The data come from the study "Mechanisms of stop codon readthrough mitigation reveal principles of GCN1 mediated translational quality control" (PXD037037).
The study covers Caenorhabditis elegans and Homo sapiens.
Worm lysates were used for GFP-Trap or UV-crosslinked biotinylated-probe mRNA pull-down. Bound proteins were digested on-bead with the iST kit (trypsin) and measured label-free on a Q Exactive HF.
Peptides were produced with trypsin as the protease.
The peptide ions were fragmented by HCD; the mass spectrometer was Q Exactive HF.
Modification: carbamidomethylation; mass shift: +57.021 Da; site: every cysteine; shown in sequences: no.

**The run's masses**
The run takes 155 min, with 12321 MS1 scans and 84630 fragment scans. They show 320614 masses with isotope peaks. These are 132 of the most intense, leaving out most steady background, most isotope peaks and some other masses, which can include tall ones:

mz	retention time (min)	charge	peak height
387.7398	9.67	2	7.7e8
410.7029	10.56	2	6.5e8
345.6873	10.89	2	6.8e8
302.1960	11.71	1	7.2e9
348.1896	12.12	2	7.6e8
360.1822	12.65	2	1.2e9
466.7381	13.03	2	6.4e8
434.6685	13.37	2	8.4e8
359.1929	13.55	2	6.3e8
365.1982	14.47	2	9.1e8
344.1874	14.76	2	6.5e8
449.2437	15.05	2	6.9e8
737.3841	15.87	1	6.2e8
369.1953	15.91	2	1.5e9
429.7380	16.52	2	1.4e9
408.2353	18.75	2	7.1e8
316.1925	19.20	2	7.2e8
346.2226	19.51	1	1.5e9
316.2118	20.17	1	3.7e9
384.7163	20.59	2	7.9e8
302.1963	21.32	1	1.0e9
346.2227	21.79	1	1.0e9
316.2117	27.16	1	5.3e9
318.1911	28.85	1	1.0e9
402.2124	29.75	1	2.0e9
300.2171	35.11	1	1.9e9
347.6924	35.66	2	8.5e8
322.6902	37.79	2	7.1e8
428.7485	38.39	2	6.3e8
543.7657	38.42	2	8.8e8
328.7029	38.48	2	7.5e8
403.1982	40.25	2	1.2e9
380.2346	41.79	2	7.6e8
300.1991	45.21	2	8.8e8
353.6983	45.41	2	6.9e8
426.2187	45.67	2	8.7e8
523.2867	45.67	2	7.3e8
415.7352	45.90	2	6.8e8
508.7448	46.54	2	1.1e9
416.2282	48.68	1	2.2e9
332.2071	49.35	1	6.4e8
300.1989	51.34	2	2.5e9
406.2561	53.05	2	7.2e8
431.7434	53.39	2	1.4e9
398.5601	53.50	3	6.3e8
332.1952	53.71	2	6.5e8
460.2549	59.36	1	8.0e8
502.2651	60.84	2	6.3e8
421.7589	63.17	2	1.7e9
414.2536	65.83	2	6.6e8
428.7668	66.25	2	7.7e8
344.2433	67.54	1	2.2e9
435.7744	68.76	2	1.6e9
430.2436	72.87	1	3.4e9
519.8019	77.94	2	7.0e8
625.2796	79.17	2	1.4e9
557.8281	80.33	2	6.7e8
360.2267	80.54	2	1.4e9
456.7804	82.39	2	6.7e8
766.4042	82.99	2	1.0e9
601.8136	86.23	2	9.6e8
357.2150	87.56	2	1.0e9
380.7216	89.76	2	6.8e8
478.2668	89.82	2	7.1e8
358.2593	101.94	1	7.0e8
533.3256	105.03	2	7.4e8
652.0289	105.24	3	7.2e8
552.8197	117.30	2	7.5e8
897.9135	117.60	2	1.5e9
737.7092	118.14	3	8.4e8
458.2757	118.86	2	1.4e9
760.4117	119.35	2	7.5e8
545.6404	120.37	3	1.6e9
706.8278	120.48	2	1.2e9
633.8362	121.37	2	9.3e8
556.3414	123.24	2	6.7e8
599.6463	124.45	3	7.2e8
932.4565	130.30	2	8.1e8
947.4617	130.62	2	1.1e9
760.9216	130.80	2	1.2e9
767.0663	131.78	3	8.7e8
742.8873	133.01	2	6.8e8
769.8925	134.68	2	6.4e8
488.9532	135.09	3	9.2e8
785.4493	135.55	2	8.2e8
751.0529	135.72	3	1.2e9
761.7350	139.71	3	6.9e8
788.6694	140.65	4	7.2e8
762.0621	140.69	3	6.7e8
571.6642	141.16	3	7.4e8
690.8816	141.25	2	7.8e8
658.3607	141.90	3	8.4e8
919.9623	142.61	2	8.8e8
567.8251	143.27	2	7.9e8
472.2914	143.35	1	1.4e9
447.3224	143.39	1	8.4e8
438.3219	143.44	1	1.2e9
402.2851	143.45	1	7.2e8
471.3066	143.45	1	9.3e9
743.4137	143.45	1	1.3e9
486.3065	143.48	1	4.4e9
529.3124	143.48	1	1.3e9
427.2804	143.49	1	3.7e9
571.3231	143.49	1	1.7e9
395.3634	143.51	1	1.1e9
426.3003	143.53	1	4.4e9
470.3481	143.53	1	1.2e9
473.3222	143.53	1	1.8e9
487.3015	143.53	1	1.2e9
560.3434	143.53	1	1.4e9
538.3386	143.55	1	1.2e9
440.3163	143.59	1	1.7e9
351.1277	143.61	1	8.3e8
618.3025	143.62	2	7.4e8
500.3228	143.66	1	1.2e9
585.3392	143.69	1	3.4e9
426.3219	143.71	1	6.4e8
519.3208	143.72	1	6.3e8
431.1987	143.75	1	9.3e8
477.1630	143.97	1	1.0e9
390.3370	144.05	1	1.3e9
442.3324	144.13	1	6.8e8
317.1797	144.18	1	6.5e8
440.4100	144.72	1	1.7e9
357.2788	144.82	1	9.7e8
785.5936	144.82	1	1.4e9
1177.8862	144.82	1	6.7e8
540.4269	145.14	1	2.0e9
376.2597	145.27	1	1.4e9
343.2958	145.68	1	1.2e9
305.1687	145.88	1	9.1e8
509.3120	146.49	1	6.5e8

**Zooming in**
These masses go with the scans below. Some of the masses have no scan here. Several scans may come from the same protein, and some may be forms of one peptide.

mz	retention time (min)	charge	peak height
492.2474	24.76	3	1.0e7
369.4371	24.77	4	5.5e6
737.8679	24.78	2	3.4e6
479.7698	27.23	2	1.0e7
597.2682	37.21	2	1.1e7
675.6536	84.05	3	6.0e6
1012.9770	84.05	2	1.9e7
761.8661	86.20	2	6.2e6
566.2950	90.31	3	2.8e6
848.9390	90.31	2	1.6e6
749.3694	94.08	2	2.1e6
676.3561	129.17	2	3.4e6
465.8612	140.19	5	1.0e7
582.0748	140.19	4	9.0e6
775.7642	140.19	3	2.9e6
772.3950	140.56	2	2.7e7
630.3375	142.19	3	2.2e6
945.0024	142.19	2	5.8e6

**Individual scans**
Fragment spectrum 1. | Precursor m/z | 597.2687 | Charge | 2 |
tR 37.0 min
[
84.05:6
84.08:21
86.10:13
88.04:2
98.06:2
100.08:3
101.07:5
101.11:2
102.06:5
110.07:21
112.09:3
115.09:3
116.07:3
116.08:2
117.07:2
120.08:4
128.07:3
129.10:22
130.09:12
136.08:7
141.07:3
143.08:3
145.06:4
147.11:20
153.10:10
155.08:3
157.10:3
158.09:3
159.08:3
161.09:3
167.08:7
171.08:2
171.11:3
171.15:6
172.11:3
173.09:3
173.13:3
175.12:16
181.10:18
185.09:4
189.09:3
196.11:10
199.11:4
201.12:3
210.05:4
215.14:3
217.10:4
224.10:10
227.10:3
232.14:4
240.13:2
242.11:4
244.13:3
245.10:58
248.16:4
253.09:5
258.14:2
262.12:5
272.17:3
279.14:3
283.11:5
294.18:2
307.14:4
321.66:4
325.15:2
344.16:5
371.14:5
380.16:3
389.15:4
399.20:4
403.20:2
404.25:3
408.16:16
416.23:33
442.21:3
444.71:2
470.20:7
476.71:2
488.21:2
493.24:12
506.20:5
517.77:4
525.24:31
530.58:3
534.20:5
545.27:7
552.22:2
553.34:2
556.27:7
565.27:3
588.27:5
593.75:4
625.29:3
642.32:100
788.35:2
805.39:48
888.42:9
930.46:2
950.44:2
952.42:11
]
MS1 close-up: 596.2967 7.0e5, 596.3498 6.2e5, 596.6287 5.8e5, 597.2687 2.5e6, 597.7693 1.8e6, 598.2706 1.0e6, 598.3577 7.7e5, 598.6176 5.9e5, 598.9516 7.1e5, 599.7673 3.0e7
What it could be:
- GSPM(+15.99)YPEPSGR (confidence 99%)
Fragment annotation: 84.05 [E-H2O immonium] | 102.06 [E immonium] | 112.09 [R-NH3 immonium] | 117.07 [a2] | 136.08 [Y immonium] | 145.06 [b2] | 157.10 [int SP-CO] | 158.09 [y1-NH3] | 167.08 [int SP-H2O] | 175.12 [y1] | 185.09 [int SP] | 199.11 [int PE-CO] | 217.10 [int PM(+15.99)-CO] | 224.10 [b3-H2O] | 227.10 [int PE] | 232.14 [y2] | 242.11 [b3] | 245.10 [int PM(+15.99)] | 321.66 [y6^2+] | 325.15 [b4-CH4SO] | 371.14 [b4-H2O] | 389.15 [b4] | 399.20 [y4-NH3] | 403.20 [y7^2+] | 408.16 [int PM(+15.99)Y] | 416.23 [y4] | 444.71 [y8-CH4SO^2+] | 476.71 [y8^2+] | 488.21 [b5-CH4SO] | 493.24 [y9-CH4SO^2+] | 525.24 [y9^2+] | 534.20 [b5-H2O] | 545.27 [y5] | 552.22 [b5] | 565.27 [precursor-CH4SO^2+] | 588.27 [precursor-H2O^2+] | 625.29 [y6-NH3] | 642.32 [y6] | 788.35 [y7-NH3] | 805.39 [y7] | 888.42 [y8-CH4SO] | 952.42 [y8]

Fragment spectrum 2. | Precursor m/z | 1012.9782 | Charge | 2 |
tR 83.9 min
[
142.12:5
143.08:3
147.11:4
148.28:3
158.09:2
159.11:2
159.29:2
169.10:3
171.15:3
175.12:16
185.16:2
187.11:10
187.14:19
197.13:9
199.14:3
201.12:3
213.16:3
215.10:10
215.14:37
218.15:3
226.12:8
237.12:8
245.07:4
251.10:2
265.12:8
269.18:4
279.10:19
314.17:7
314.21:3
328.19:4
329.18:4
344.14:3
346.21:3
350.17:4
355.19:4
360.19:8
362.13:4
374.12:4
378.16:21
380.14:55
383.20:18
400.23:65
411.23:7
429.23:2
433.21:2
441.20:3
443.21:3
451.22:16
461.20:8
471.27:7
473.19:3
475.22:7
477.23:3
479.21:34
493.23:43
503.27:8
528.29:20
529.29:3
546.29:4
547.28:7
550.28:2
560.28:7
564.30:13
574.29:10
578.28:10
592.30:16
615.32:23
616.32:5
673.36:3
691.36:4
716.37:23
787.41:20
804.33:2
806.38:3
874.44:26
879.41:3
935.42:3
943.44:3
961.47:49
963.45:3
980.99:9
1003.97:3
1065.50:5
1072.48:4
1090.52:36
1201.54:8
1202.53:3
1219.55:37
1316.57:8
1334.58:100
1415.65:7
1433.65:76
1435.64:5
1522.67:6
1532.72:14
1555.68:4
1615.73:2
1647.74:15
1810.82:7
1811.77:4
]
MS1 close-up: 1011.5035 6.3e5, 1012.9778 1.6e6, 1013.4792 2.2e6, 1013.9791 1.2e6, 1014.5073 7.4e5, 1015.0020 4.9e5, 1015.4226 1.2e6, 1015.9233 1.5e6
What it could be:
- ITYDVVDEESSATSGAPQR (confidence 99%)
Fragment annotation: 158.09 [y1-NH3] | 169.10 [int AP] | 171.15 [int VV-CO] | 175.12 [y1] | 187.11 [int DV-CO] | 187.14 [a2] | 197.13 [b2-H2O] | 199.14 [int VV] | 215.10 [int DV] | 215.14 [b2] | 226.12 [int PQ] | 237.12 [int TY-CO] | 245.07 [int DE] | 265.12 [int TY] | 279.10 [int YD] | 314.17 [int DVV] | 360.19 [b3-H2O] | 362.13 [int TYD-H2O] | 378.16 [int YDV] | 380.14 [int TYD] | 383.20 [y3-NH3] | 400.23 [y3] | 473.19 [int VDEE] | 475.22 [b4-H2O] | 477.23 [int YDVV] | 479.21 [int TYDV] | 493.23 [b4] | 528.29 [y5] | 564.30 [a5] | 574.29 [b5-H2O] | 592.30 [b5] | 615.32 [y6] | 673.36 [b6-H2O] | 691.36 [b6] | 716.37 [y7] | 787.41 [y8] | 874.44 [y9] | 961.47 [y10] | 1003.97 [precursor-H2O^2+] | 1090.52 [y11] | 1201.54 [y12-H2O] | 1202.53 [y12-NH3] | 1219.55 [y12] | 1316.57 [y13-H2O] | 1334.58 [y13] | 1415.65 [y14-H2O] | 1433.65 [y14] | 1532.72 [y15] | 1647.74 [y16] | 1810.82 [y17]

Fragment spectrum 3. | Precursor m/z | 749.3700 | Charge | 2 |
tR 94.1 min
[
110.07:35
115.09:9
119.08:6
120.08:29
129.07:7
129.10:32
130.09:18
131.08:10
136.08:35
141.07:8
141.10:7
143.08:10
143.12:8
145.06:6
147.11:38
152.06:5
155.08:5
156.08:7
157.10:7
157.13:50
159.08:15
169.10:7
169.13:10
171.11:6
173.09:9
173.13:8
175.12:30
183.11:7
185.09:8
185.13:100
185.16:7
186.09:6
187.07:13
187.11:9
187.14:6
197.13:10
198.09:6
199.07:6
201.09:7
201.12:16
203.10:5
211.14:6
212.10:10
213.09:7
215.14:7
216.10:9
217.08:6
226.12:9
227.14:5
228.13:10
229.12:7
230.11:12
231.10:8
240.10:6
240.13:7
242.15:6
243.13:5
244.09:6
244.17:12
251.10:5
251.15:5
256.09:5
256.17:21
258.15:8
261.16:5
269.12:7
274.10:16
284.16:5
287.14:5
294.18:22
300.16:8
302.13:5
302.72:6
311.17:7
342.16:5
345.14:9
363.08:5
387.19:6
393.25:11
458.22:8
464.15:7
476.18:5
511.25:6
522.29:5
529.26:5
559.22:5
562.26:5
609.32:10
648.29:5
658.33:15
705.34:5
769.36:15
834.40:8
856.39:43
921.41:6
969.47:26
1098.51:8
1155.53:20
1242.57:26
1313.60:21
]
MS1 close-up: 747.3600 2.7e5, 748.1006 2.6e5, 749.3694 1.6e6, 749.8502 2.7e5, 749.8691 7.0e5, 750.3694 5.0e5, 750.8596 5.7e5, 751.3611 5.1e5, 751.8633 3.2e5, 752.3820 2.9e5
What it could be:
- LAASGELSCSEVFK (confidence 99%)
Fragment annotation: 115.09 [int AA-CO] | 120.08 [F immonium] | 129.10 [y1-H2O] | 130.09 [y1-NH3] | 131.08 [int AS-CO] | 141.07 [int AS-H2O] | 143.08 [int AA] | 145.06 [int SG] | 147.11 [y1] | 157.13 [a2] | 159.08 [int AS] | 173.13 [int LS-CO] | 183.11 [int LS-H2O] | 185.13 [b2] | 187.07 [int GE] | 198.09 [int ASG-H2O] | 199.07 [int SE-H2O] | 201.12 [int LS] | 212.10 [int AAS-H2O] | 215.14 [int EL-CO] | 216.10 [int ASG] | 217.08 [int SE] | 229.12 [int EV] | 230.11 [int AAS] | 243.13 [int EL] | 256.09 [int SGE-H2O] | 256.17 [b3] | 274.10 [int SGE] | 287.14 [int AASG] | 294.18 [y2] | 300.16 [int GEL] | 345.14 [int ASGE] | 387.19 [int SGEL] | 393.25 [y3] | 464.15 [int SCSE] | 476.18 [int CSEV] | 511.25 [b6-H2O] | 522.29 [y4] | 529.26 [b6] | 609.32 [y5] | 648.29 [y12-H2O^2+] | 769.36 [y6] | 856.39 [y7] | 969.47 [y8] | 1098.51 [y9] | 1155.53 [y10] | 1242.57 [y11] | 1313.60 [y12]

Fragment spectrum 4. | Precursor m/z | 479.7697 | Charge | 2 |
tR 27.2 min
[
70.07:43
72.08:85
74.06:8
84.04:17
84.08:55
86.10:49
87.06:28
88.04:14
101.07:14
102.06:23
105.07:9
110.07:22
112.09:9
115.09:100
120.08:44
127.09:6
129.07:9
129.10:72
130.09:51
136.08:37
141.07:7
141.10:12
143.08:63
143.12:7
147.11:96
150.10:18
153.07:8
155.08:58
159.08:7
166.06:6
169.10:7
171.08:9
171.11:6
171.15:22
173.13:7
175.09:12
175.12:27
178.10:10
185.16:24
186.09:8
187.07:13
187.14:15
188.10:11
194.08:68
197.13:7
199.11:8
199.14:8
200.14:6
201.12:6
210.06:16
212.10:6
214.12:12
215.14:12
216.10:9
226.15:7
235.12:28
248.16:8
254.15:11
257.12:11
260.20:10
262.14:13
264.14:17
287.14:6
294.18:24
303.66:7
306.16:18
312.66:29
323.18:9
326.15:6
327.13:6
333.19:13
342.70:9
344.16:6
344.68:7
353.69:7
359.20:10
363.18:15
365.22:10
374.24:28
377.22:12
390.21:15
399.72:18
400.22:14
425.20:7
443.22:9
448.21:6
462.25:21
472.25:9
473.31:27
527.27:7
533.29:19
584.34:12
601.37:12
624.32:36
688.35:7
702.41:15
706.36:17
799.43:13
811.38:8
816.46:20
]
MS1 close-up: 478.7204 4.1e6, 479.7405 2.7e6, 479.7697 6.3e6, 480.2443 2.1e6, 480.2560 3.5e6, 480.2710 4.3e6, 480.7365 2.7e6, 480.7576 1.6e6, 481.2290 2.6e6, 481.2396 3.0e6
What it could be:
- AANTQVNIK (confidence 99%)
Fragment annotation: 72.08 [V immonium] | 74.06 [T immonium] | 84.04 [Q-NH3 immonium] | 84.08 [K-NH3 immonium] | 86.10 [L/I immonium] | 87.06 [N immonium] | 101.07 [Q immonium] | 115.09 [a2] | 129.10 [y1-H2O] | 130.09 [y1-NH3] | 143.08 [b2] | 147.11 [y1] | 257.12 [b3] | 260.20 [y2] | 326.15 [int NTQ-H2O] | 342.70 [y6-H2O^2+] | 344.16 [int NTQ] | 374.24 [y3] | 399.72 [y7-H2O^2+] | 400.22 [y7-NH3^2+] | 443.22 [int NTQV] | 473.31 [y4] | 584.34 [y5-NH3] | 601.37 [y5] | 702.41 [y6] | 799.43 [y7-NH3] | 816.46 [y7]

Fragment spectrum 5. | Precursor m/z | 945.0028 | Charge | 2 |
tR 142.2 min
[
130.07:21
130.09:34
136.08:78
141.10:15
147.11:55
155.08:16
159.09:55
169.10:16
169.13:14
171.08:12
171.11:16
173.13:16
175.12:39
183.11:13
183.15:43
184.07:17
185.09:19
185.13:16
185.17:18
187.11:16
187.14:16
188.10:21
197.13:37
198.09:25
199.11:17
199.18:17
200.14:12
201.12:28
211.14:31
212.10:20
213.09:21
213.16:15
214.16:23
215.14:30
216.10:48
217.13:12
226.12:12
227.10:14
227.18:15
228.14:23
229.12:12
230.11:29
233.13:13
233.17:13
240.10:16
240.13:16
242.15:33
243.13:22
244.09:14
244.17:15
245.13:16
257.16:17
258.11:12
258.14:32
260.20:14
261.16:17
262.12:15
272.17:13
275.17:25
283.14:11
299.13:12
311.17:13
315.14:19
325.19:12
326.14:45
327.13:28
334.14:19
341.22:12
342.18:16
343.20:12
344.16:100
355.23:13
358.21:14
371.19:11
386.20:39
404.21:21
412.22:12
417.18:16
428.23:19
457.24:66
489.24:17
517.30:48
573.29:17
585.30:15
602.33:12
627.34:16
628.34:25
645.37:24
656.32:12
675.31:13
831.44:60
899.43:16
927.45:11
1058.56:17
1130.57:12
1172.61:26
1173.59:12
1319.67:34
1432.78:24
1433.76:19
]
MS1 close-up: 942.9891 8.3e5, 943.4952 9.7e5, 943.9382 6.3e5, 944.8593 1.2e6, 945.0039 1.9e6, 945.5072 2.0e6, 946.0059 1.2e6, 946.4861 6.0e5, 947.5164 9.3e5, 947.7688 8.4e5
What it could be:
- NTQLLFNNIWQLEQK (confidence 99%)
Fragment annotation: 130.09 [y1-NH3] | 147.11 [y1] | 159.09 [W immonium] | 188.10 [a2] | 198.09 [b2-H2O] | 216.10 [b2] | 257.16 [y2-H2O] | 258.14 [y2-NH3] | 275.17 [y2] | 325.19 [int TQL-H2O] | 326.14 [b3-H2O] | 327.13 [b3-NH3] | 342.18 [int NNI] | 343.20 [int TQL] | 344.16 [b3] | 355.23 [int QLL] | 371.19 [int QLE] | 386.20 [y3-H2O] | 404.21 [y3] | 428.23 [int IWQ] | 457.24 [b4] | 489.24 [int LFNN] | 517.30 [y4] | 645.37 [y5] | 831.44 [b7] | 1058.56 [b9] | 1172.61 [y9] | 1319.67 [y10]

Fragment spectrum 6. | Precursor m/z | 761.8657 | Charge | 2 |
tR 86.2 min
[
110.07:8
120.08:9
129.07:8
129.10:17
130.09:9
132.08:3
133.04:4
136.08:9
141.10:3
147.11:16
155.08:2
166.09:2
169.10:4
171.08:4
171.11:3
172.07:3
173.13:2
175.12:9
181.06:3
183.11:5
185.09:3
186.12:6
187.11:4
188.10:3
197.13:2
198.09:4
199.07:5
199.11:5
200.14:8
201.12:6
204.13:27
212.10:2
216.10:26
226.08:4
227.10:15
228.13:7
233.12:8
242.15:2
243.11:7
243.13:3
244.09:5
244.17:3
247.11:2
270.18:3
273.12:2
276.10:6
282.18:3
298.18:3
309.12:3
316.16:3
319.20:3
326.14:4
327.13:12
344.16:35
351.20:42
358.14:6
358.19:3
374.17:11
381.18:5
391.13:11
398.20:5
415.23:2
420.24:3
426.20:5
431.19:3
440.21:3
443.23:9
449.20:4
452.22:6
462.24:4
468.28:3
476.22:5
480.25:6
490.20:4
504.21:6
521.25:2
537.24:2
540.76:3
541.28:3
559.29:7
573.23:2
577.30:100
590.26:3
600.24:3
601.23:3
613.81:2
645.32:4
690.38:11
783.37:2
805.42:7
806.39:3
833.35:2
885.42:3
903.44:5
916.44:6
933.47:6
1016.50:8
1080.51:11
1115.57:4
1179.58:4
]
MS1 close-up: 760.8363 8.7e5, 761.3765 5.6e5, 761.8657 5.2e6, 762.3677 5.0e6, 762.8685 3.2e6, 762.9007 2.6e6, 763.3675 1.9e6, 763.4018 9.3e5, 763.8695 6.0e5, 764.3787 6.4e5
What it could be:
- TNQVM(+15.99)QDIPEFGK (confidence 99%)
Fragment annotation: 120.08 [F immonium] | 129.10 [y1-H2O] | 130.09 [y1-NH3] | 147.11 [y1] | 186.12 [y2-H2O] | 187.11 [y2-NH3] | 188.10 [a2] | 198.09 [b2-H2O] | 199.07 [b2-NH3] | 199.11 [int PE-CO] | 200.14 [int QV-CO] | 204.13 [y2] | 216.10 [b2] | 227.10 [int PE] | 228.13 [int QV] | 243.11 [int NQ] | 244.09 [int QD] | 247.11 [int VM(+15.99)] | 276.10 [int M(+15.99)Q] | 316.16 [a3] | 326.14 [b3-H2O] | 327.13 [b3-NH3] | 344.16 [b3] | 351.20 [y3] | 374.17 [int PEF] | 391.13 [int M(+15.99)QD] | 415.23 [a4] | 426.20 [b4-NH3] | 431.19 [int PEFG] | 443.23 [b4] | 462.24 [y4-H2O] | 480.25 [y4] | 490.20 [int VM(+15.99)QD] | 504.21 [int M(+15.99)QDI] | 540.76 [y9^2+] | 559.29 [y5-H2O] | 573.23 [b5-NH3] | 577.30 [y5] | 590.26 [b5] | 645.32 [y11-H2O^2+] | 690.38 [y6] | 805.42 [y7] | 833.35 [b7] | 916.44 [y8-NH3] | 933.47 [y8] | 1016.50 [y9-CH4SO] | 1080.51 [y9] | 1115.57 [y10-CH4SO] | 1179.58 [y10]

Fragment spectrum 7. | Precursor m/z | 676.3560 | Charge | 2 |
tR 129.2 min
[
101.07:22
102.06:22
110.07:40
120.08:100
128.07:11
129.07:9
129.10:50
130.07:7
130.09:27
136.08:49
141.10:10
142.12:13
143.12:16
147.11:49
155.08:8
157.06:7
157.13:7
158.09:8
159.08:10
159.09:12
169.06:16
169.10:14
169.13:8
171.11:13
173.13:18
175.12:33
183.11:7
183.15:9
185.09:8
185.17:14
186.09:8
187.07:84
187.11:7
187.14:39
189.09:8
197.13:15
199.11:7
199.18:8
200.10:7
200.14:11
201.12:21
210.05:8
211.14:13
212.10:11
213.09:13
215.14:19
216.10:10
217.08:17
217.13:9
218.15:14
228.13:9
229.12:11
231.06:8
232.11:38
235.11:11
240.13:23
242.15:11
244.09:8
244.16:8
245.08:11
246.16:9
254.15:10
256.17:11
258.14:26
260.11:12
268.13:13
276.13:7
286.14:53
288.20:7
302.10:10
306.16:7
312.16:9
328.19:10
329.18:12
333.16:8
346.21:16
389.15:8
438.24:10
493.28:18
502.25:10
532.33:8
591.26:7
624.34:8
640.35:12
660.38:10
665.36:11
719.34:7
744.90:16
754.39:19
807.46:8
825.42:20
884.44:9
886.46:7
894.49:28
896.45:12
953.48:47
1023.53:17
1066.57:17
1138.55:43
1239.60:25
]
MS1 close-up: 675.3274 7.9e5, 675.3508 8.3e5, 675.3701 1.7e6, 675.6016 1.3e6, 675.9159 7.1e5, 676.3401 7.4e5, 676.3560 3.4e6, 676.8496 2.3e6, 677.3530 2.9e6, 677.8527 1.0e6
What it could be:
- EGVLGAANFFQAK (confidence 99%)
Fragment annotation: 101.07 [Q immonium] | 102.06 [a1] | 120.08 [F immonium] | 129.10 [y1-H2O] | 130.09 [y1-NH3] | 147.11 [y1] | 159.08 [a2] | 169.06 [b2-H2O] | 187.07 [b2] | 200.10 [int GAA] | 200.14 [y2-H2O] | 201.12 [y2-NH3] | 218.15 [y2] | 242.15 [int LGA] | 258.14 [a3] | 268.13 [b3-H2O] | 286.14 [b3] | 329.18 [y3-NH3] | 333.16 [int ANF] | 346.21 [y3] | 438.24 [b5-H2O] | 493.28 [y4] | 640.35 [y5] | 754.39 [y6] | 825.42 [y7] | 896.45 [y8] | 953.48 [y9] | 1066.57 [y10]

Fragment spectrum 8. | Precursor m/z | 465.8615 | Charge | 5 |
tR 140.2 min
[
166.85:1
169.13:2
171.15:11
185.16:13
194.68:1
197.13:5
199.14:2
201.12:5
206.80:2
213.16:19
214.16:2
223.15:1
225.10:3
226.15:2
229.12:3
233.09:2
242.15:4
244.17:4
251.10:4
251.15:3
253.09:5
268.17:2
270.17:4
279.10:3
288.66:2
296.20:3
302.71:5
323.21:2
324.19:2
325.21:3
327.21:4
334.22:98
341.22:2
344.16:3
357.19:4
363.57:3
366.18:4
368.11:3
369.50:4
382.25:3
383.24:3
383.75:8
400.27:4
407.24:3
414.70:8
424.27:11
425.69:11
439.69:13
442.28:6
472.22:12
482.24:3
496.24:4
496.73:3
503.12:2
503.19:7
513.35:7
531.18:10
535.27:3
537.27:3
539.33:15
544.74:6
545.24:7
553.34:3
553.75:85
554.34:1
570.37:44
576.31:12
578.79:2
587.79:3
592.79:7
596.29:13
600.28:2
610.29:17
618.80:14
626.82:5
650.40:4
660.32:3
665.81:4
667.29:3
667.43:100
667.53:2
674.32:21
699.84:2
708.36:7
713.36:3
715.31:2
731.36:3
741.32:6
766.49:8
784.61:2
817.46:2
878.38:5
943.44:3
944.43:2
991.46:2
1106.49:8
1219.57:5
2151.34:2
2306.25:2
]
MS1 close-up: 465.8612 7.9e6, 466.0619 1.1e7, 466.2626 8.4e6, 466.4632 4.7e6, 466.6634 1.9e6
What it could be:
- YDDHPLHLDIQLVVPGIRPK (confidence 99%)
Fragment annotation: 169.13 [int VP-CO] | 171.15 [int VV-CO] | 185.16 [int LV-CO] | 197.13 [int VP] | 199.14 [int VV] | 201.12 [int LD-CO] | 213.16 [int LV] | 225.10 [int DH-CO] | 226.15 [y2-H2O] | 229.12 [int LD] | 242.15 [int IQ] | 244.17 [y2] | 251.10 [a2] | 251.15 [int LH] | 253.09 [int DH] | 268.17 [int PGI] | 279.10 [b2] | 296.20 [int VVP] | 327.21 [int GIR] | 334.22 [y6^2+] | 341.22 [int QLV] | 366.18 [int HLD] | 369.50 [b9^3+] | 383.24 [y3-NH3] | 383.75 [y7^2+] | 400.27 [y3] | 424.27 [int PGIR] | 439.69 [b7^2+] | 496.24 [b8^2+] | 503.19 [a4] | 513.35 [y4] | 531.18 [b4] | 544.74 [b9-H2O^2+] | 553.34 [y5-NH3] | 553.75 [b9^2+] | 570.37 [y5] | 576.31 [int PLHLD] | 610.29 [b10^2+] | 650.40 [y6-NH3] | 665.81 [b11-NH3^2+] | 667.43 [y6] | 674.32 [b11^2+] | 741.32 [b6] | 766.49 [y7] | 878.38 [b7] | 991.46 [b8] | 1106.49 [b9] | 1219.57 [b10]

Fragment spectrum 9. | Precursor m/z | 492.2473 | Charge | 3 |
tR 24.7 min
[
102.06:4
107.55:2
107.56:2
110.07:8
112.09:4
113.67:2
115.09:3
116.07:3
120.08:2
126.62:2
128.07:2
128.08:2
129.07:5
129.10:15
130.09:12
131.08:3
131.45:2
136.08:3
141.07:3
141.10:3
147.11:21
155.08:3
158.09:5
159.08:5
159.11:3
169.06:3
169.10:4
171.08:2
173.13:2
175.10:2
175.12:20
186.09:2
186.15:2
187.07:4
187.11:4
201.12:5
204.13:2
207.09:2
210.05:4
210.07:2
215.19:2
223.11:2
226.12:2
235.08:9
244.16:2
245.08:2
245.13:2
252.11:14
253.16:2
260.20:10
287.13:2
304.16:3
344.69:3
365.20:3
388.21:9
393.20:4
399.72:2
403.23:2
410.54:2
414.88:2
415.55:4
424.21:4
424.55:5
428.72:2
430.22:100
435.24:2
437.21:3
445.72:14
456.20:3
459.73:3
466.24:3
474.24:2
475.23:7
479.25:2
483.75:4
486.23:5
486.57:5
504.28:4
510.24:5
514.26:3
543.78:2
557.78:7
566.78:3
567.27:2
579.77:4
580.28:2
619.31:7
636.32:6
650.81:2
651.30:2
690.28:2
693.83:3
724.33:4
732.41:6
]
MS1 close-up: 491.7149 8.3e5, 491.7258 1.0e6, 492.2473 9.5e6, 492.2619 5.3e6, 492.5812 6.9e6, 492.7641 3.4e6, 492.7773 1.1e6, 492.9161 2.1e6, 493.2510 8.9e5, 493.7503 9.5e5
What it could be:
- ADLREDRDTVER (confidence 99%)
Fragment annotation: 102.06 [E immonium] | 112.09 [R-NH3 immonium] | 158.09 [y1-NH3] | 159.08 [a2] | 169.06 [b2-H2O] | 175.12 [y1] | 187.07 [b2] | 287.13 [y2-NH3] | 304.16 [y2] | 388.21 [y6^2+] | 403.23 [y3] | 428.72 [b7^2+] | 430.22 [y10^3+] | 437.21 [y7-NH3^2+] | 445.72 [y7^2+] | 486.23 [b8^2+] | 486.57 [precursor-NH3^3+] | 504.28 [y4] | 510.24 [y8^2+] | 514.26 [int DLRE] | 579.77 [y9-NH3^2+] | 619.31 [y5] | 636.32 [y10-NH3^2+] | 650.81 [b11^2+] | 693.83 [y11-NH3^2+]

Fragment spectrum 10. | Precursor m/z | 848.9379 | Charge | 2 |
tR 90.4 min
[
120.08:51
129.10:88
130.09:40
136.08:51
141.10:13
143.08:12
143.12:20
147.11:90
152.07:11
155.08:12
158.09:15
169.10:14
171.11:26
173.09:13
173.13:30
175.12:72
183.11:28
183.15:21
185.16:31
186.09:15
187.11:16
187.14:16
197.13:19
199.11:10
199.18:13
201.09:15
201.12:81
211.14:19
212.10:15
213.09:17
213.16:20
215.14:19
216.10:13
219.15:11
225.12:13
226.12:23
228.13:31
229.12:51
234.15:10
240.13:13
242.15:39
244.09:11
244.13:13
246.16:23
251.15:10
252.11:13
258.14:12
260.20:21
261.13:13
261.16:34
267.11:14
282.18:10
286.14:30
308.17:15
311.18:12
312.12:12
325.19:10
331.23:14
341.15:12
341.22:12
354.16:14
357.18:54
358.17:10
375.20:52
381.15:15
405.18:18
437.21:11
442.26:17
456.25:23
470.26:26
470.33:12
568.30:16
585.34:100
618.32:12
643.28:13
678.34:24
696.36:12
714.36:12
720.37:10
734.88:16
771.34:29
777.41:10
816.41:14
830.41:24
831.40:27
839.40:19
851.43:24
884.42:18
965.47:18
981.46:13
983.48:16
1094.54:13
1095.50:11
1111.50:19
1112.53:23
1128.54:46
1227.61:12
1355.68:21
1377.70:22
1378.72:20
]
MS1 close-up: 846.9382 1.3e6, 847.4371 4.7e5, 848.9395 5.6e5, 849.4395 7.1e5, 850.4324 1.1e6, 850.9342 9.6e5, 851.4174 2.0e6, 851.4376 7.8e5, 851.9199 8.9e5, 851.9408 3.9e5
What it could be:
- LDIGAVYNHEPINNK (confidence 99%)
Fragment annotation: 129.10 [y1-H2O] | 130.09 [y1-NH3] | 136.08 [Y immonium] | 147.11 [y1] | 201.12 [a2] | 228.13 [int GAV] | 229.12 [b2] | 242.15 [int IGA] | 244.13 [y2-NH3] | 261.16 [y2] | 286.14 [int DIG] | 325.19 [int PIN] | 341.22 [int IGAV] | 357.18 [int DIGA] | 358.17 [y3-NH3] | 375.20 [y3] | 381.15 [int NHE] | 442.26 [a5] | 470.26 [b5] | 568.30 [y5-NH3] | 585.34 [y5] | 678.34 [y12^2+] | 696.36 [y6-H2O] | 714.36 [y6] | 734.88 [y13^2+] | 851.43 [y7] | 965.47 [y8] | 983.48 [b9] | 1094.54 [b10-H2O] | 1095.50 [b10-NH3] | 1111.50 [y9-NH3] | 1112.53 [b10] | 1128.54 [y9] | 1227.61 [y10] | 1355.68 [y12]

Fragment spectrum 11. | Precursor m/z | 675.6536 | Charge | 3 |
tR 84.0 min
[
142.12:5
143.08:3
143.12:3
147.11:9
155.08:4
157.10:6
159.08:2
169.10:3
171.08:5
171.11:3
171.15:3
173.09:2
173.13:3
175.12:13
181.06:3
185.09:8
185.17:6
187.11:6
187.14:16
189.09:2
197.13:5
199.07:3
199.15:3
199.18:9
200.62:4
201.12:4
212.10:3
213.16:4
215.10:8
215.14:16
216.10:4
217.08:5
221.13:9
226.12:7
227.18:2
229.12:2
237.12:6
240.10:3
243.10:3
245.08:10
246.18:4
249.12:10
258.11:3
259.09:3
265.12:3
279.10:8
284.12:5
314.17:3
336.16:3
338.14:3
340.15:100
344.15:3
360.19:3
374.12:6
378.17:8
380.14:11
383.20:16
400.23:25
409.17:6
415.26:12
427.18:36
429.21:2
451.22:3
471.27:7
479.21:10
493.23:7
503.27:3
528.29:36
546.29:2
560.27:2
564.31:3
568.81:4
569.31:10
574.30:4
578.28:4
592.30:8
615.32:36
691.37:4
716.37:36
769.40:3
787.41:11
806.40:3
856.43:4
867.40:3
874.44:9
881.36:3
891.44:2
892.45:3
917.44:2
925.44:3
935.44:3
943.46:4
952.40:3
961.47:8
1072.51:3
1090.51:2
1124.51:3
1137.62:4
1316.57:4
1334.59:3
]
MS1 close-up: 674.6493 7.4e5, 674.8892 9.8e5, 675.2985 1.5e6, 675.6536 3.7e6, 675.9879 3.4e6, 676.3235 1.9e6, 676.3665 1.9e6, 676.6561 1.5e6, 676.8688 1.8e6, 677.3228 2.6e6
The same neutral mass as scan 2, in a different charge state and at about the same time. Recurring here: that scan's y5, y6, y7, y8, y9, y10, y11 and y13.
What it could be:
- ITYDVVDEESSATSGAPQR (confidence 99%)
Fragment annotation: 175.12 [y1] | 187.14 [a2] | 197.13 [b2-H2O] | 200.62 [y3^2+] | 215.14 [b2] | 216.10 [int SGA] | 226.12 [int GAP] | 344.15 [int VDE] | 360.19 [b3-H2O] | 374.12 [int DEE] | 378.17 [int YDV] | 380.14 [int TYD] | 383.20 [y3-NH3] | 400.23 [y3] | 429.21 [y9-NH3^2+] | 471.27 [y4] | 479.21 [int TYDV] | 493.23 [b4] | 528.29 [y5] | 564.31 [a5] | 592.30 [b5] | 615.32 [y6] | 691.37 [b6] | 716.37 [y7] | 769.40 [y8-H2O] | 787.41 [y8] | 806.40 [b7] | 856.43 [y9-H2O] | 874.44 [y9] | 935.44 [b8] | 943.46 [y10-H2O] | 961.47 [y10] | 1072.51 [y11-H2O] | 1090.51 [y11] | 1316.57 [y13-H2O] | 1334.59 [y13]

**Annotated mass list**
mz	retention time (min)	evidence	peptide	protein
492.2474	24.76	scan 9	ADLREDRDTVER	ced-10
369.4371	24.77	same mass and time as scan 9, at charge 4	ADLREDRDTVER	ced-10
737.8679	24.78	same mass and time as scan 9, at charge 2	ADLREDRDTVER	ced-10
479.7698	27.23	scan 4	AANTQVNIK	CS domain-containing protein (Q9GUE9)
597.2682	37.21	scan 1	GSPM(+15.99)YPEPSGR	nep-22
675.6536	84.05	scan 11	ITYDVVDEESSATSGAPQR	rnp-4
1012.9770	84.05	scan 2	ITYDVVDEESSATSGAPQR	rnp-4
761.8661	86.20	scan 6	TNQVM(+15.99)QDIPEFGK	nep-22
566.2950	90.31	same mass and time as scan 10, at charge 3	LDIGAVYNHEPINNK	pri-1
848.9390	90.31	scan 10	LDIGAVYNHEPINNK	pri-1
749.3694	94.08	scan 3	LAASGELSCSEVFK	efhd-1
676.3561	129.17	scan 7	EGVLGAANFFQAK	efhd-1
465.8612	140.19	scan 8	YDDHPLHLDIQLVVPGIRPK	CS domain-containing protein (Q9GUE9)
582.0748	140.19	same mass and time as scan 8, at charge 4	YDDHPLHLDIQLVVPGIRPK	CS domain-containing protein (Q9GUE9)
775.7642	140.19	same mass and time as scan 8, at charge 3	YDDHPLHLDIQLVVPGIRPK	CS domain-containing protein (Q9GUE9)
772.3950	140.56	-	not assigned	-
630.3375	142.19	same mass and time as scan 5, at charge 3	NTQLLFNNIWQLEQK	rrsr-1
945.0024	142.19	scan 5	NTQLLFNNIWQLEQK	rrsr-1

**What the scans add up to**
- Scans 1 and 6: 2 peptides of Neprilysin (nep-22, Q22763). These scans cover residues 762-774 and 781-791 of its 798 residues.
- Scans 3 and 7: 2 peptides of EF-hand domain-containing protein (efhd-1, Q9U2A6). These scans cover residues 608-621 and 632-644 of its 687 residues.
- Scans 4 and 8: 2 peptides of CS domain-containing protein (CELE_Y73B6BL.27, Q9GUE9). These scans cover residues 24-43 and 48-56 of its 131 residues.